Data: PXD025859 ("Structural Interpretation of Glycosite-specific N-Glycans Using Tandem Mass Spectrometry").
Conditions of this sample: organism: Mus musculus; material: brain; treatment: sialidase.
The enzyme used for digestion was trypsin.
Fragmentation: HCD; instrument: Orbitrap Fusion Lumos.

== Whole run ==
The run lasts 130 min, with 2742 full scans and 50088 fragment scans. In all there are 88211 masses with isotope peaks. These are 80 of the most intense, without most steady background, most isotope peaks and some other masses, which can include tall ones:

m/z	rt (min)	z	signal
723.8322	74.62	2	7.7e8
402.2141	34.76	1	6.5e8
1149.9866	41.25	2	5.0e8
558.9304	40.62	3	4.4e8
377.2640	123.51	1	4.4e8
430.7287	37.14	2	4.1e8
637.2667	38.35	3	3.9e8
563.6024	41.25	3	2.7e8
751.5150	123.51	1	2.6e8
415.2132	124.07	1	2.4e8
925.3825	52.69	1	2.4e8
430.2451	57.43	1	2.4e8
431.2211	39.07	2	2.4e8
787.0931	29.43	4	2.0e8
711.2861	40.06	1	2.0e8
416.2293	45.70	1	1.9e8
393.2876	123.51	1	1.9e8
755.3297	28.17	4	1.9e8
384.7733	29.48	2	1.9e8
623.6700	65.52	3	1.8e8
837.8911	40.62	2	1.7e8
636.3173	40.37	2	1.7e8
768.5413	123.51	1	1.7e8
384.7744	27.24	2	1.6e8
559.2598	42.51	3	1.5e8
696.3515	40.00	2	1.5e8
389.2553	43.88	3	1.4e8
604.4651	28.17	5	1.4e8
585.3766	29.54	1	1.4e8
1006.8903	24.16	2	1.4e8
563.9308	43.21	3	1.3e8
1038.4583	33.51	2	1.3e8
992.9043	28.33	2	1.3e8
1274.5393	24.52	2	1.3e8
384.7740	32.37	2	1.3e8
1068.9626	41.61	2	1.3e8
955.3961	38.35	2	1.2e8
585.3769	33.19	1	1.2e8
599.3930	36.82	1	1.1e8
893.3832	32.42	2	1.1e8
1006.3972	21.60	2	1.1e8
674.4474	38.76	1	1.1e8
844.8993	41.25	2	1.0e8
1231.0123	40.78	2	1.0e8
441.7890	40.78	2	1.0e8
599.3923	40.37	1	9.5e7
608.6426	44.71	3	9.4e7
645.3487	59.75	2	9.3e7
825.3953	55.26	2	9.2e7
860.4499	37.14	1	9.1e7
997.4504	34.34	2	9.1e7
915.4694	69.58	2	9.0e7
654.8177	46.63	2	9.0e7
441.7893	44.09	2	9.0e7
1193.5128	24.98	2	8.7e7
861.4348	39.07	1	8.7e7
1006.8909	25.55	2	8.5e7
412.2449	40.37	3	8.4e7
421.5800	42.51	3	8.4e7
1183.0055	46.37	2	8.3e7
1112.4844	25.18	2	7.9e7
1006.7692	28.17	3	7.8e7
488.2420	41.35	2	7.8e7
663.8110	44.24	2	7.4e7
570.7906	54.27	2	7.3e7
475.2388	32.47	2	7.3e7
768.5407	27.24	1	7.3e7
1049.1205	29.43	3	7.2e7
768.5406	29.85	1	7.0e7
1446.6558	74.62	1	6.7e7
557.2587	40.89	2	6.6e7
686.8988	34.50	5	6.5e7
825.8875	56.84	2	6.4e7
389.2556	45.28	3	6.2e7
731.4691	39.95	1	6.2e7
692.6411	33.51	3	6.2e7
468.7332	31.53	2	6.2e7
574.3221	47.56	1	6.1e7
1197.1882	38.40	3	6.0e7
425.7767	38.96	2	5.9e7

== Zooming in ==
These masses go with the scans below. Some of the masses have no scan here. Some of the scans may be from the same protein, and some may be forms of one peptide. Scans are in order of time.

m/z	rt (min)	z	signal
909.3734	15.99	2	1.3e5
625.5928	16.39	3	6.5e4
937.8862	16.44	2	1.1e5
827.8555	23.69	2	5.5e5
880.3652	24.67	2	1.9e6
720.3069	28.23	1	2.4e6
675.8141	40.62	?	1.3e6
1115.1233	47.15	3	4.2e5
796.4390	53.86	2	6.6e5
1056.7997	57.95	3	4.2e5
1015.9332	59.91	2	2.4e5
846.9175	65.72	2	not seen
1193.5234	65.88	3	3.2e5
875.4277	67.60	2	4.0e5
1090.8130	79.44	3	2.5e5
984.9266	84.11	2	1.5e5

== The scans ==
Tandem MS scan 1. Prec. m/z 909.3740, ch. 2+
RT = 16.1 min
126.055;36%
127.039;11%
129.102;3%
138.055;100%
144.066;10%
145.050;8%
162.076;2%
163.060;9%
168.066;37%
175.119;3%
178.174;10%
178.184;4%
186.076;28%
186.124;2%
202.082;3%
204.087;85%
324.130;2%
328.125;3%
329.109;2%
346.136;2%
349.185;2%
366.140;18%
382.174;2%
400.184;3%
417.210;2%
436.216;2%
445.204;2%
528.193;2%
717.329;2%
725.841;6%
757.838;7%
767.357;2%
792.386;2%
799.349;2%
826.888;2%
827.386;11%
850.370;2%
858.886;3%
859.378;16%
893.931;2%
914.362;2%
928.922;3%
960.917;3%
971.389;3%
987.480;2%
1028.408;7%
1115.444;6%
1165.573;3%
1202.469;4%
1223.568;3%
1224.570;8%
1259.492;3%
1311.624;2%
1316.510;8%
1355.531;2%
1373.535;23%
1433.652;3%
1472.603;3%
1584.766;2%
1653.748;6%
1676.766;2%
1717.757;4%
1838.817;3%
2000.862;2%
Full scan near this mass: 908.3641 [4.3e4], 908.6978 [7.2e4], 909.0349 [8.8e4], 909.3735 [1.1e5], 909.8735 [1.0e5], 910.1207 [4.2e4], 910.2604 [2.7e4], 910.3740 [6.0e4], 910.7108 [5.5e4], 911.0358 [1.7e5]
Match: GSSNVGGGSSGGSGSC(cam)SSSSR
How sure: fairly high
Source protein: RNA-binding protein Raly (Raly, Q64012)
Assigned peaks:
  175.119 y1
  349.185 y3
  436.216 y4
  914.362 y9
  971.389 y10
  1028.408 y11
  1115.444 y12
  1202.469 y13
  1259.492 y14
  1316.510 y15
  1373.535 y16
  1472.603 y17
  346.136 b4
  445.204 b5
  1355.531 y16-H2O
  328.125 b4-H2O
  329.109 b4-NH3
  417.210 a5

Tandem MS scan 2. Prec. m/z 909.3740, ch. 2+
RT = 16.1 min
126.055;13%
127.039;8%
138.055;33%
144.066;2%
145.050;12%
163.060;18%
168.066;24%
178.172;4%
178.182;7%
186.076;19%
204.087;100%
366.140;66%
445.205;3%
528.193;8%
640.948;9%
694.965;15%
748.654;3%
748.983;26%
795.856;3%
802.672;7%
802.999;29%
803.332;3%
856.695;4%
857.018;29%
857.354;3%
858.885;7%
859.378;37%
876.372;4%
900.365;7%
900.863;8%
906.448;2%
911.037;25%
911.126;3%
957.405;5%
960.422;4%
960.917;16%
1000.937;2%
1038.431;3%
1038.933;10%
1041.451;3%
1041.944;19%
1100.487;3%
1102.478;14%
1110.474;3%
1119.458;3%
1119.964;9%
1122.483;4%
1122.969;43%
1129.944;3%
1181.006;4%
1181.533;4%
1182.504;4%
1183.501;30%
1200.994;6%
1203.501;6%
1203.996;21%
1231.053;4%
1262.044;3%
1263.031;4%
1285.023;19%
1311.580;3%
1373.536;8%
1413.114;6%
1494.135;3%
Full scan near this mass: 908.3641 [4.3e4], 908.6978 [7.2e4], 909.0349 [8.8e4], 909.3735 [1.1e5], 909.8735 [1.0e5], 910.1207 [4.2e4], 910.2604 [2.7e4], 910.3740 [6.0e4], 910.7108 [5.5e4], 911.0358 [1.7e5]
Match: GSSNVGGGSSGGSGSC(cam)SSSSR
How sure: low
Source protein: RNA-binding protein Raly (Raly, Q64012), if the peptide is right
Assigned peaks:
  1373.536 y16
  445.205 b5
  900.365 precursor-H2O++
  900.863 precursor-NH3++

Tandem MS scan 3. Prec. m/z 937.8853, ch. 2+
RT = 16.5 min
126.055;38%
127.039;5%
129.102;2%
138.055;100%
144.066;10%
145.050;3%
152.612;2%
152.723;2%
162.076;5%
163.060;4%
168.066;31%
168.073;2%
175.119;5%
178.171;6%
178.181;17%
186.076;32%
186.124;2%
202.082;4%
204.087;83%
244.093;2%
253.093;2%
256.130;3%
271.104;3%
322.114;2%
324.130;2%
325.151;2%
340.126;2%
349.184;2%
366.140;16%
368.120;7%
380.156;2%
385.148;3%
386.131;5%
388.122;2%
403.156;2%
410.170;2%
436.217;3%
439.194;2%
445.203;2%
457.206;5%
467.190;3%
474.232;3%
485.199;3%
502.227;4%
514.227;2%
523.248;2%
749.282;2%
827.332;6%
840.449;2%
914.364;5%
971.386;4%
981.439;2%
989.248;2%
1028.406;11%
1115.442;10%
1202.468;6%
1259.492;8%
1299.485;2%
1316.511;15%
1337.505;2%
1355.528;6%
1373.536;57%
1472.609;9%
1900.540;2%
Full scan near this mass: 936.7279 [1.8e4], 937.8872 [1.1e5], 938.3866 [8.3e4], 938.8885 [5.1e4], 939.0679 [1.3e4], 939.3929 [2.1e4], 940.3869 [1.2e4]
Compared with scan 1, the neutral mass is about 57.02 Da heavier. Recurring here: that scan's y10, y11, y12, y13, y14, y15, y16 and y17. Shifted by that mass: scan 1's b4 to 403.156 (b5 here), b5 to 502.227 (b6 here).
Match: GGSSNVGGGSSGGSGSC(cam)SSSSR
How sure: high
Source protein: RNA-binding protein Raly (Raly, Q64012)
Assigned peaks:
  175.119 y1
  349.184 y3
  436.217 y4
  523.248 y5
  827.332 y8
  914.364 y9
  971.386 y10
  1028.406 y11
  1115.442 y12
  1202.468 y13
  1259.492 y14
  1316.511 y15
  1373.536 y16
  1472.609 y17
  202.082 b3
  403.156 b5
  502.227 b6
  1299.485 y15-NH3
  1355.528 y16-H2O
  271.104 b4-H2O
  385.148 b5-H2O
  386.131 b5-NH3
  485.199 b6-NH3
  474.232 a6

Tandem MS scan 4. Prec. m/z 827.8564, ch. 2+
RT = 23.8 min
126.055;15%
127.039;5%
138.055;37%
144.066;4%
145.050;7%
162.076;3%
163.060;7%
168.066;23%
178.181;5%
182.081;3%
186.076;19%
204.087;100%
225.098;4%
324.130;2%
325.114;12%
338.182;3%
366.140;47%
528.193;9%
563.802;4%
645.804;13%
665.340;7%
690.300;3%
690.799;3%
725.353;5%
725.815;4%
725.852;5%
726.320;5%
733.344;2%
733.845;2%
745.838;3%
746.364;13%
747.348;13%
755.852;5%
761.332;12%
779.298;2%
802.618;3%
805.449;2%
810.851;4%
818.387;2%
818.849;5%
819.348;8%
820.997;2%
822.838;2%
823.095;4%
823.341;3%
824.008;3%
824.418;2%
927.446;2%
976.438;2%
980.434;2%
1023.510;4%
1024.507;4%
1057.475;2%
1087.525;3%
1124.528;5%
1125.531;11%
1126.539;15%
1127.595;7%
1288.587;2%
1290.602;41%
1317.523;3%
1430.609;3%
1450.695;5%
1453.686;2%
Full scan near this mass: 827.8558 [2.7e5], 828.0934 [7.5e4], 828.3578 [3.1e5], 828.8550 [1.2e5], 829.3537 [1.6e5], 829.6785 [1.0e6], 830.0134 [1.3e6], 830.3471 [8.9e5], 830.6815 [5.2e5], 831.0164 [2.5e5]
Match: no confident match

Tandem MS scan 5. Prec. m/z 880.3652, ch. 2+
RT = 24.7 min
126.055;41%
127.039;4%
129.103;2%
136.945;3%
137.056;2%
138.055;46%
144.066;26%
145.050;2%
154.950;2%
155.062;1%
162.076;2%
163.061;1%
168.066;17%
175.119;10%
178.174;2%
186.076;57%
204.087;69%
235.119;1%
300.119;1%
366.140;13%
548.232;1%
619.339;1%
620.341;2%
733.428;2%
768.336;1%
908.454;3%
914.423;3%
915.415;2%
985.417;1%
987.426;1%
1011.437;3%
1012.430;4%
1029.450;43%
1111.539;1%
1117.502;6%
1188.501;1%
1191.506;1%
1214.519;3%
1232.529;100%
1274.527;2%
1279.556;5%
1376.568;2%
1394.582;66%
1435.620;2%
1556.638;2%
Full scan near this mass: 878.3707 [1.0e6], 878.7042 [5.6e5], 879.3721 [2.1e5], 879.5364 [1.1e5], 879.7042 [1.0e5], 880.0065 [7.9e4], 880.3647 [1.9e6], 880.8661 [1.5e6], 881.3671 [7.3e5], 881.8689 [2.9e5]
Match: no peptide assigned

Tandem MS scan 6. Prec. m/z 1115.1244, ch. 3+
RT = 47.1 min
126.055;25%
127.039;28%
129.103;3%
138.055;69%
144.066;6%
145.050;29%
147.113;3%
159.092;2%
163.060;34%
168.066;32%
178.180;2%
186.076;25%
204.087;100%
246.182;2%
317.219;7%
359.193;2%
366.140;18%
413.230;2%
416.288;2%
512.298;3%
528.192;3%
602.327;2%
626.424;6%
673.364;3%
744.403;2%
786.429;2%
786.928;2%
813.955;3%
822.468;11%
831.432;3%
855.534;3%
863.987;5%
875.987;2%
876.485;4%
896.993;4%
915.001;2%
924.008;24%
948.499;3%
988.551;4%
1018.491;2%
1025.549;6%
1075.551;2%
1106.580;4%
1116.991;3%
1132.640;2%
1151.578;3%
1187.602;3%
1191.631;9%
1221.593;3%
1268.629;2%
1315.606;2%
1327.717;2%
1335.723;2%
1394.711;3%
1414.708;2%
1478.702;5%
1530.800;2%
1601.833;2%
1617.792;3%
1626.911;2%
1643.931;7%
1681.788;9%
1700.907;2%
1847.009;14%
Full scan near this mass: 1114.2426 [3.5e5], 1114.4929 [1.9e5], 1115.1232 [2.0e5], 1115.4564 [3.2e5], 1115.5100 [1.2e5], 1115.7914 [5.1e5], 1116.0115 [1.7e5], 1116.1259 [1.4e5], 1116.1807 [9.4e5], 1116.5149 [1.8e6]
Match: SLWN(HexNAc2Hex9)M(ox)SAANNNIK
How sure: fairly high
Source protein: Oligodendrocyte-myelin glycoprotein (Omg, Q63912)
Assigned peaks:
  147.113 y1
  602.327 y5
  673.364 y6
  744.403 y7
  831.432 y8
  129.103 y1-H2O
  138.055 ox HexNAc fragment
  144.066 ox HexNAc fragment
  168.066 ox HexNAc-2H2O
  186.076 ox HexNAc-H2O
  204.087 ox HexNAc
  366.140 ox HexHexNAc
  528.192 ox Hex2HexNAc
  1478.702 Y0
  1681.788 Y1
  159.092 imm W

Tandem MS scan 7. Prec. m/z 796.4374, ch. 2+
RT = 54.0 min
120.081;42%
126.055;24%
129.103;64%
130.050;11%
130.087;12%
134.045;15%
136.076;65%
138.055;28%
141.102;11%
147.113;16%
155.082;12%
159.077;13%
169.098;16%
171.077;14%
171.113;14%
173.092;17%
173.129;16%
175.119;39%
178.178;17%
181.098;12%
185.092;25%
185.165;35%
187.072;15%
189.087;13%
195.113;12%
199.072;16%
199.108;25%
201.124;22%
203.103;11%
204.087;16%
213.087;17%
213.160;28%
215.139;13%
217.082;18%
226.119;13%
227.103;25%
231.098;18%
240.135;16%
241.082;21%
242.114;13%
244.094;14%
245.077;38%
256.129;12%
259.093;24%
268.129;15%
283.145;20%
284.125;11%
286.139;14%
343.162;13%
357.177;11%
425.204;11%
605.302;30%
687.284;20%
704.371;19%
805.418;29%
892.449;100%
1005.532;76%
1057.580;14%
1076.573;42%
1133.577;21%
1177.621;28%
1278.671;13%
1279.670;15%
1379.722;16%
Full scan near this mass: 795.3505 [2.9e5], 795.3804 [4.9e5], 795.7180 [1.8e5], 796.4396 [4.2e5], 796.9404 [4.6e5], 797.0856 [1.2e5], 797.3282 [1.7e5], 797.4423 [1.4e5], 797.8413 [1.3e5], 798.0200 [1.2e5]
Match: VLTTTALSTVSSGAQR
How sure: high
Source protein: CLIP-associating protein 2 (Clasp2, Q8BRT1)
Assigned peaks:
  175.119 y1
  605.302 y6
  704.371 y7
  805.418 y8
  892.449 y9
  1005.532 y10
  1076.573 y11
  1177.621 y12
  1278.671 y13
  1379.722 y14
  213.160 b2
  185.165 a2
  1279.670 y13 iso1

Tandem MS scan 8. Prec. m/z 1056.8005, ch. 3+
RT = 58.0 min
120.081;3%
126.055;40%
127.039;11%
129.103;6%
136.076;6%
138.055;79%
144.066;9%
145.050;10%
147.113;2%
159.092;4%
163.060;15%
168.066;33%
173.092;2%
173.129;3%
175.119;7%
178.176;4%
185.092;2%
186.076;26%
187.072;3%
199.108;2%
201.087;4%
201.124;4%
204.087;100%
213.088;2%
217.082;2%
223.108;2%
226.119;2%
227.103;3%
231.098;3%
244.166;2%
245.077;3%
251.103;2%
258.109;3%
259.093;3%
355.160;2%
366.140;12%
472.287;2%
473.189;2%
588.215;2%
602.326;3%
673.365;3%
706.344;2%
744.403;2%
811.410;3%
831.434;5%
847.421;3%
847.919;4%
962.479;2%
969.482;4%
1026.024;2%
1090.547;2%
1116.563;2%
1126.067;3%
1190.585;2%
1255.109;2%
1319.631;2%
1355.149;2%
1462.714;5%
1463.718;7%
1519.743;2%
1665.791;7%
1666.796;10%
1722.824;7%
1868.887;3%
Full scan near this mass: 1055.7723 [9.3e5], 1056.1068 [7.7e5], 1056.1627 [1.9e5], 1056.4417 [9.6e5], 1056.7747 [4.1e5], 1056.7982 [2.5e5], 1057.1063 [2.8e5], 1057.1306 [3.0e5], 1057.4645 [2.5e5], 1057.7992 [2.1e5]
Match: SLWNMSAANNNIK carrying about 1705 Da of N-glycan of unsettled composition, taking the precursor as the M+1 isotope peak
How sure: fairly high
Source protein: Oligodendrocyte-myelin glycoprotein (Omg, Q63912)
Assigned peaks:
  147.113 y1
  602.326 y5
  673.365 y6
  744.403 y7
  831.434 y8
  962.479 y9
  201.124 b2
  129.103 y1-H2O
  173.129 a2
  138.055 ox HexNAc fragment
  144.066 ox HexNAc fragment
  168.066 ox HexNAc-2H2O
  186.076 ox HexNAc-H2O
  204.087 ox HexNAc
  366.140 ox HexHexNAc
  1462.714 Y0
  1665.791 Y1
  1868.887 Y2
  159.092 imm W
  1463.718 Y0 iso1
  1666.796 Y1 iso1

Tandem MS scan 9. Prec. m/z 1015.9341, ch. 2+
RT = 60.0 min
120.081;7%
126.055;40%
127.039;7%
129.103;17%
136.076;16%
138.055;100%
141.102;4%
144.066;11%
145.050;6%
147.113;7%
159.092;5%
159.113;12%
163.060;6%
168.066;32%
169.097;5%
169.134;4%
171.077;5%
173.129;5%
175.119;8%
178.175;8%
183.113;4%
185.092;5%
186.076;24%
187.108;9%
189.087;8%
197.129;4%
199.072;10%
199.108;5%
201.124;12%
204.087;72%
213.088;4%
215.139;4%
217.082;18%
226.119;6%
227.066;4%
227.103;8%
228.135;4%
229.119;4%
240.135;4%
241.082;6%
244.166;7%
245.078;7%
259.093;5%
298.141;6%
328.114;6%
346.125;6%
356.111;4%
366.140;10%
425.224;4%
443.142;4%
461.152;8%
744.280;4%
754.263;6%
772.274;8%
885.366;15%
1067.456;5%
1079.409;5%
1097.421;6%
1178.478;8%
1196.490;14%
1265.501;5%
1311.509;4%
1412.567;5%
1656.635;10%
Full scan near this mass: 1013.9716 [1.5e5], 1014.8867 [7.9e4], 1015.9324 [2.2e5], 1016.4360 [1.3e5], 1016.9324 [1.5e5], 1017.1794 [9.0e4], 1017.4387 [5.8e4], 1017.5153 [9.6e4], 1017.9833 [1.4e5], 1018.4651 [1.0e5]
Match: ESESSDHPPMVSEEDISVG
How sure: fairly high
Source protein: Ankyrin-2 (Ank2, Q8C8R3)
Assigned peaks:
  217.082 b2
  346.125 b3
  772.274 b7
  1097.421 b10
  1196.490 b11
  1412.567 b13
  1656.635 b15
  885.366 b16++
  199.072 b2-H2O
  328.114 b3-H2O
  754.263 b7-H2O
  1079.409 b10-H2O
  1178.478 b11-H2O
  1265.501 b12-H2O
  189.087 a2
  744.280 a7

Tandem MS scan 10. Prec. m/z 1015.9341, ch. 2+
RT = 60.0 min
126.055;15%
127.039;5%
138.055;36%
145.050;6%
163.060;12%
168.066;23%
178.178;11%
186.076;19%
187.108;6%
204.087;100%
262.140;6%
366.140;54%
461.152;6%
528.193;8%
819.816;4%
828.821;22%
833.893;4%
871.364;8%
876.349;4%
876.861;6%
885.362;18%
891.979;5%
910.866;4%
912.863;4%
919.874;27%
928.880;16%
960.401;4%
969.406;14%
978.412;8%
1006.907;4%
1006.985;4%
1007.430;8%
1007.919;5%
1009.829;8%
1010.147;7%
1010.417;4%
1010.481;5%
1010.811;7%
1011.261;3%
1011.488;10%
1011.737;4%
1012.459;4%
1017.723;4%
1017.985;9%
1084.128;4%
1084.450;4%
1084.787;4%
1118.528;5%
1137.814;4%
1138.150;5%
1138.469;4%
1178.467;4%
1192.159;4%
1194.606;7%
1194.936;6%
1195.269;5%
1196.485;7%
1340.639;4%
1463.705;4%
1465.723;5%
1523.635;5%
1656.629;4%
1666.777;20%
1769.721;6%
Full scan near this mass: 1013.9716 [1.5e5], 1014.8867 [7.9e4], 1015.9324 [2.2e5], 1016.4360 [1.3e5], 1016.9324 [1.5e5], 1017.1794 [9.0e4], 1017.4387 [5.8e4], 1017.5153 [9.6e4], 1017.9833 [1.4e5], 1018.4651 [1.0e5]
Same precursor as scan 9 and at about the same time. The peaks in common include that scan's b11, b15 and b16++.
Match: ESESSDHPPMVSEEDISVG
How sure: medium
Source protein: Ankyrin-2 (Ank2, Q8C8R3), if the peptide is right
Assigned peaks:
  262.140 y3
  1196.485 b11
  1656.629 b15
  828.821 b15++
  1769.721 b16
  885.362 b16++
  928.880 b17++
  978.412 b18++
  819.816 b15-H2O++
  876.349 b16-H2O++
  919.874 b17-H2O++
  969.406 b18-H2O++
  461.152 internal SEED

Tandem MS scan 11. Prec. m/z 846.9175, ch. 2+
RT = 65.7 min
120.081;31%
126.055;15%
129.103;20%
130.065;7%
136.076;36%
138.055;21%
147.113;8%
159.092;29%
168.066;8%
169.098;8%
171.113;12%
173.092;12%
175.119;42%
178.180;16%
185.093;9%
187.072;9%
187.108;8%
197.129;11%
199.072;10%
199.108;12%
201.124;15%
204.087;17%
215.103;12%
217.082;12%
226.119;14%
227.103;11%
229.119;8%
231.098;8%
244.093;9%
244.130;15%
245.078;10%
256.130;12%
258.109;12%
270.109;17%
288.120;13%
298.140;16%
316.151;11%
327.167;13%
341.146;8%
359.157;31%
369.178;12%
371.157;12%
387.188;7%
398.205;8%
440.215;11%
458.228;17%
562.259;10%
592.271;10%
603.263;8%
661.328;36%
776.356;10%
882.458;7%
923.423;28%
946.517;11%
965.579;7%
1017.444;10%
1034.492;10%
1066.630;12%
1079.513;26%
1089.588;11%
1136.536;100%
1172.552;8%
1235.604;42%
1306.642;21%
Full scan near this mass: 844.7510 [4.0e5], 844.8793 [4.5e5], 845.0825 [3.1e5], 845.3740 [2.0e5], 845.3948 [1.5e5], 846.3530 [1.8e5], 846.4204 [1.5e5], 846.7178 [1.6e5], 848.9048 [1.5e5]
Match: VDTAAVGGVFDVSNADR
How sure: high
Source protein: Creatine kinase B-type (Ckb, Q04447)
Assigned peaks:
  175.119 y1
  562.259 y5
  661.328 y6
  776.356 y7
  923.423 y8
  1079.513 y10
  1136.536 y11
  1235.604 y12
  1306.642 y13
  215.103 b2
  316.151 b3
  387.188 b4
  458.228 b5
  298.140 b3-H2O
  369.178 b4-H2O
  440.215 b5-H2O
  187.108 a2
  171.113 internal AV
  173.092 internal TA
  187.072 internal AD
  199.072 internal DT-H2O
  217.082 internal DT
  226.119 internal TAA-H2O
  244.130 internal TAA
  270.109 internal DTA-H2O
  288.120 internal DTA
  359.157 internal DTAA
  120.081 imm F

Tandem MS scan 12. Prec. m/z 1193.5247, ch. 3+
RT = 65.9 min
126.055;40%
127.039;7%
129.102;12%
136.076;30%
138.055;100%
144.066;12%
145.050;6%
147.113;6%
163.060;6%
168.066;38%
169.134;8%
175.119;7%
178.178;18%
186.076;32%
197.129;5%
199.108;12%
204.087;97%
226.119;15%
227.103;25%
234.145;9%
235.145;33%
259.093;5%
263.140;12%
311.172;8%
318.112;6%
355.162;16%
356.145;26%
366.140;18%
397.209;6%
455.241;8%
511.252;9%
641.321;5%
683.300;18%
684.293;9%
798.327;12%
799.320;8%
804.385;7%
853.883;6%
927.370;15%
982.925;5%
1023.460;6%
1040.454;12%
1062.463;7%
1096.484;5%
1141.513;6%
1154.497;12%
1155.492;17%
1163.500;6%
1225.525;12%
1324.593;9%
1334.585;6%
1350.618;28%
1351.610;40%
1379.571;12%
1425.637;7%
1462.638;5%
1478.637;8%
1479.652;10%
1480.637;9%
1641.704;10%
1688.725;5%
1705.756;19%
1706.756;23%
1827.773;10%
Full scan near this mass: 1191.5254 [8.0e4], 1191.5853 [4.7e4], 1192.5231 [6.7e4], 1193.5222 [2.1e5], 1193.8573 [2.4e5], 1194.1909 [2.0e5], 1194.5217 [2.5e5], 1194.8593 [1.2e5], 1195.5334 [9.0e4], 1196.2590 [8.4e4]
Match: YVSSDGTEKEEVTMQGMPQ(deam)EPVNIEDGDNYSK picked at isotope +1
How sure: low
Alternatives: YVSSDGTEKEEVTMQGMPQ(deam)EPVN(deam)IEDGDNYSK [very low]; YVSSDGTEKEEVTMQ(deam)GMPQEPVN(deam)IEDGDNYSK [very low]
Source protein: Ankyrin-2 (Ank2, Q8C8R3), if the peptide is right
Assigned peaks, assuming the first:
  147.113 y1
  234.145 y2
  397.209 y3
  199.108 y3++
  511.252 y4
  683.300 y6
  798.327 y7
  927.370 y8
  1040.454 y9
  1154.497 y10
  1350.618 y12
  1479.652 y13
  1705.756 y15
  263.140 b2
  1096.484 b10
  1225.525 b11
  1324.593 b12
  1425.637 b13
  129.102 y1-H2O
  1462.638 y13-NH3
  1688.725 y15-NH3
  235.145 a2
  311.172 internal PVN
  356.145 internal PQ(deam)E
  136.076 imm Y
  1155.492 y10 iso1
  1351.610 y12 iso1
  1706.756 y15 iso1

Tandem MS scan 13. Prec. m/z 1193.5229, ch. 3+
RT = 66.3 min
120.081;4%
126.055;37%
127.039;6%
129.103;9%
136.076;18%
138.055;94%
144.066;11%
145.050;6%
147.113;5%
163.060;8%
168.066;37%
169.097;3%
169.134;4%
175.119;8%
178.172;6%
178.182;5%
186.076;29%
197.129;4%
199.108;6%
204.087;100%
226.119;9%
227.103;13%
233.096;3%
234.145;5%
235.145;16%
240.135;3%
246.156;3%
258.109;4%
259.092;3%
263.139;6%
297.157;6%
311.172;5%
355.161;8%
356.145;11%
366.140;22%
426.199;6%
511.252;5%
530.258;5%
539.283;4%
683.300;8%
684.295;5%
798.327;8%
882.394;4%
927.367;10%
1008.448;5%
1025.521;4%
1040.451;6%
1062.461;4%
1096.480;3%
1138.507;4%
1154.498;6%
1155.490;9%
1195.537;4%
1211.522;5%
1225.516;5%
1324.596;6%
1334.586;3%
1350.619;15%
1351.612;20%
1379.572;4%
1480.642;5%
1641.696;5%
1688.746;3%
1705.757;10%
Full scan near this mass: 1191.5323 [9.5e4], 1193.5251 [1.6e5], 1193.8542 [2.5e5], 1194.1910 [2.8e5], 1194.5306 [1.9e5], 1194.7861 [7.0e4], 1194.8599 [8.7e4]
Match: YVSSDGTEKEEVTMQGMPQEPVN(deam)IEDGDNYSK picked at isotope +1
How sure: low
Alternatives: YVSSDGTEKEEVTMQ(deam)GMPQEPVN(deam)IEDGDNYSK [very low]
Deamidation and a 13C precursor both add about 1 Da.
Source protein: Ankyrin-2 (Ank2, Q8C8R3)
Assigned peaks, assuming the first:
  147.113 y1
  234.145 y2
  199.108 y3++
  511.252 y4
  683.300 y6
  798.327 y7
  927.367 y8
  1040.451 y9
  1155.490 y10
  1351.612 y12
  1480.642 y13
  1705.757 y15
  263.139 b2
  1096.480 b10
  1225.516 b11
  1324.596 b12
  129.103 y1-H2O
  1334.586 y12-NH3
  235.145 a2
  355.161 internal PQE
  136.076 imm Y

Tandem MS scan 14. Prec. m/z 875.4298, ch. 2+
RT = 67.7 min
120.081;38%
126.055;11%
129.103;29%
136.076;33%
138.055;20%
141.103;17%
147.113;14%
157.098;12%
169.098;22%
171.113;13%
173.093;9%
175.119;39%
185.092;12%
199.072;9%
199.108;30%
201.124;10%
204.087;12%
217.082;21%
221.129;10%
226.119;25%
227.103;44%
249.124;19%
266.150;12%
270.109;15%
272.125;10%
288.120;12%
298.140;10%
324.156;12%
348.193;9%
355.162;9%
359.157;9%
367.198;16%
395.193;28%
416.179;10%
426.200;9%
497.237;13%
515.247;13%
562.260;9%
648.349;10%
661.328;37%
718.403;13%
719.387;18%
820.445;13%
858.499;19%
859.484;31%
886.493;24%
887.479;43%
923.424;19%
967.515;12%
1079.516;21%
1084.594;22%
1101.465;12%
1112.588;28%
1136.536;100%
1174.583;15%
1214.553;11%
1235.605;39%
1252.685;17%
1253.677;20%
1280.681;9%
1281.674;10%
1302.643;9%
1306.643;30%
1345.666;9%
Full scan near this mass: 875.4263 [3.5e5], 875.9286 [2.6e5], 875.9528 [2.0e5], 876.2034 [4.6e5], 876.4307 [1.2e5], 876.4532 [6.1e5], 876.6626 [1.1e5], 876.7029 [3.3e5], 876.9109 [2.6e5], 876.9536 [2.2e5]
Against scan 11, this peptide measures about 57.02 Da heavier. Recurring here: that scan's y1, y5, y6, y8, y10, y11, y12 and y13. Shifted by that mass: that scan's b2 to 272.125 (b3 here), b5 to 515.247 (b6 here).
Match: GVDTAAVGGVFDVSNADR
How sure: high
Source protein: Creatine kinase B-type (Ckb, Q04447)
Assigned peaks:
  175.119 y1
  562.260 y5
  661.328 y6
  923.424 y8
  1079.516 y10
  1136.536 y11
  1235.605 y12
  1306.643 y13
  157.098 b2
  272.125 b3
  515.247 b6
  355.162 b4-H2O
  426.200 b5-H2O
  497.237 b6-H2O
  129.103 a2
  270.109 internal DTA-H2O
  288.120 internal DTA
  359.157 internal DTAA
  416.179 internal DVSN
  120.081 imm F

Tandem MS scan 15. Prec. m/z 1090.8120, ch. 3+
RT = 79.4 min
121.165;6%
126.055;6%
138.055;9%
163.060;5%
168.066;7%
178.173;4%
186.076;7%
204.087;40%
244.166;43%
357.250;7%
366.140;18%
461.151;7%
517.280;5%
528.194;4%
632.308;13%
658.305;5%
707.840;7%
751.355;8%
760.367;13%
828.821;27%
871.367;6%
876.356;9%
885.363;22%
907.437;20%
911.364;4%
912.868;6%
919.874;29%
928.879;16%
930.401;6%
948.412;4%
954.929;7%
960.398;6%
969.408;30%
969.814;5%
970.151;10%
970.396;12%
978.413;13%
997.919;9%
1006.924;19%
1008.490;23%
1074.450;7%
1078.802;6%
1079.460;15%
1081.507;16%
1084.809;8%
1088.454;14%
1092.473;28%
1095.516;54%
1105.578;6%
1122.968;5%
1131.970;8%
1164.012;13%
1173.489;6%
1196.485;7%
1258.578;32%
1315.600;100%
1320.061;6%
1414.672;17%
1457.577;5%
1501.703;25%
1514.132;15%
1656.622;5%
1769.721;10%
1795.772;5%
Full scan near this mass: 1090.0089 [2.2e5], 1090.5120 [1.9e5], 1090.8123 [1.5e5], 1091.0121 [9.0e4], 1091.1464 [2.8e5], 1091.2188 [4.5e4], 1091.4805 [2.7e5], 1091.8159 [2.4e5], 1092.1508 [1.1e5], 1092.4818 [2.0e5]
Relative to scan 9, the neutral mass is about 1239.56 Da heavier. Recurring here: scan 9's b11, b15 and b16++.
Match: ESESSDHPPMVSEEDISVGYSTFQDC(cam)LPK
How sure: high
Source protein: Ankyrin-2 (Ank2, Q8C8R3)
Assigned peaks:
  244.166 y2
  357.250 y3
  517.280 y4
  632.308 y5
  760.367 y6
  907.437 y7
  1008.490 y8
  1095.516 y9
  1258.578 y10
  1315.600 y11
  658.305 y11++
  1414.672 y12
  707.840 y12++
  1501.703 y13
  751.355 y13++
  1196.485 b11
  1656.622 b15
  828.821 b15++
  1769.721 b16
  885.363 b16++
  928.879 b17++
  978.413 b18++
  1006.924 b19++
  1088.454 b20++
  1131.970 b21++
  1320.061 b24++
  1457.577 b26++
  1514.132 b27++
  876.356 b16-H2O++
  919.874 b17-H2O++
  969.408 b18-H2O++
  997.919 b19-H2O++
  1079.460 b20-H2O++
  1122.968 b21-H2O++
  1173.489 b22-H2O++
  1084.809 precursor-H2O+++
  461.151 internal SEED

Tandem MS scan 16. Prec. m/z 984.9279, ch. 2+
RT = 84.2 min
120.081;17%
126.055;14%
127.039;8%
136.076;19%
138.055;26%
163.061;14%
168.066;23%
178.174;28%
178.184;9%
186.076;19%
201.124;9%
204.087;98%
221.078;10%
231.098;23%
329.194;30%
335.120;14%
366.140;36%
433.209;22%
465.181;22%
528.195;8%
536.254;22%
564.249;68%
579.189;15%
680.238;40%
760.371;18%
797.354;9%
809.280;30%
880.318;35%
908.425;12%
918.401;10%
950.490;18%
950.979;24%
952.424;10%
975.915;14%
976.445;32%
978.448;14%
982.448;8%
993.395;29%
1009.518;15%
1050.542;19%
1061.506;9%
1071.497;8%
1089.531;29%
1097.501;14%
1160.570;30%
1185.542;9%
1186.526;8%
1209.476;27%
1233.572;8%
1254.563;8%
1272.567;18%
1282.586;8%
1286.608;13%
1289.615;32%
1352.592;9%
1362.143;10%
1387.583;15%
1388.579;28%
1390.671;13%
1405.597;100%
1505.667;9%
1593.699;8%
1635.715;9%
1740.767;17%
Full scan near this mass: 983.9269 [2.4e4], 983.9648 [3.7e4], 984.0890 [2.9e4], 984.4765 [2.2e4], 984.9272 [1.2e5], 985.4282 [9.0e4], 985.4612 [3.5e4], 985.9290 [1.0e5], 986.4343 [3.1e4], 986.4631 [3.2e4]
Match: FAMDVPVSELAETDENSD
How sure: high
Source protein: Ankyrin-2 (Ank2, Q8C8R3)
Assigned peaks:
  221.078 y2
  335.120 y3
  579.189 y5
  680.238 y6
  809.280 y7
  880.318 y8
  993.395 y9
  1209.476 y11
  1405.597 y13
  465.181 b4
  564.249 b5
  760.371 b7
  976.445 b9
  1089.531 b10
  1160.570 b11
  1289.615 b12
  1387.583 y13-H2O
  1388.579 y13-NH3
  536.254 a5
  975.915 precursor-H2O++
  231.098 internal ET
  120.081 imm F

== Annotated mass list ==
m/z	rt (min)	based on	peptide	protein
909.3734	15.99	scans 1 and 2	GSSNVGGGSSGGSGSC(cam)SSSSR	Raly
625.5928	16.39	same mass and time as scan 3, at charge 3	GGSSNVGGGSSGGSGSC(cam)SSSSR	Raly
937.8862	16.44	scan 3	GGSSNVGGGSSGGSGSC(cam)SSSSR	Raly
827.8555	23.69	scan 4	unknown	-
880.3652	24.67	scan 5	unknown	-
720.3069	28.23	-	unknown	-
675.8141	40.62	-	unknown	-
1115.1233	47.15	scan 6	SLWN(HexNAc2Hex9)M(ox)SAANNNIK	Omg
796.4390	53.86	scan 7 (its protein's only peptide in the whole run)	VLTTTALSTVSSGAQR	Clasp2 (rests on one peptide)
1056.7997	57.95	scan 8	SLWNMSAANNNIK plus an N-glycan near 1705 Da; its composition is open, taking the precursor as the M+1 isotope peak	Omg
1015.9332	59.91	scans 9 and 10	ESESSDHPPMVSEEDISVG	Ank2
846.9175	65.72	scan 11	VDTAAVGGVFDVSNADR	Ckb
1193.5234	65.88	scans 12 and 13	YVSSDGTEKEEVTMQGMPQEPVN(deam)IEDGDNYSK picked at isotope +1 (uncertain)	Ank2
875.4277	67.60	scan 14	GVDTAAVGGVFDVSNADR	Ckb
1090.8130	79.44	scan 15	ESESSDHPPMVSEEDISVGYSTFQDC(cam)LPK	Ank2
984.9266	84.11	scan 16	FAMDVPVSELAETDENSD	Ank2

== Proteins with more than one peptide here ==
- Scans 1 and 3: 2 peptides of RNA-binding protein Raly (Raly, Q64012). These scans cover residues 239-260 of its 312 residues. Scan 2 may belong here too.
- Scans 9, 13, 15 and 16: 4 peptides of Ankyrin-2 (Ank2, Q8C8R3). These scans cover residues 2861-2878, 3653-3681 and 3848-3879 of its 3898 residues. Scans 10 and 12 may belong here too.
- Scans 11 and 14: 2 peptides of Creatine kinase B-type (Ckb, Q04447). These scans cover residues 324-341 of its 381 residues.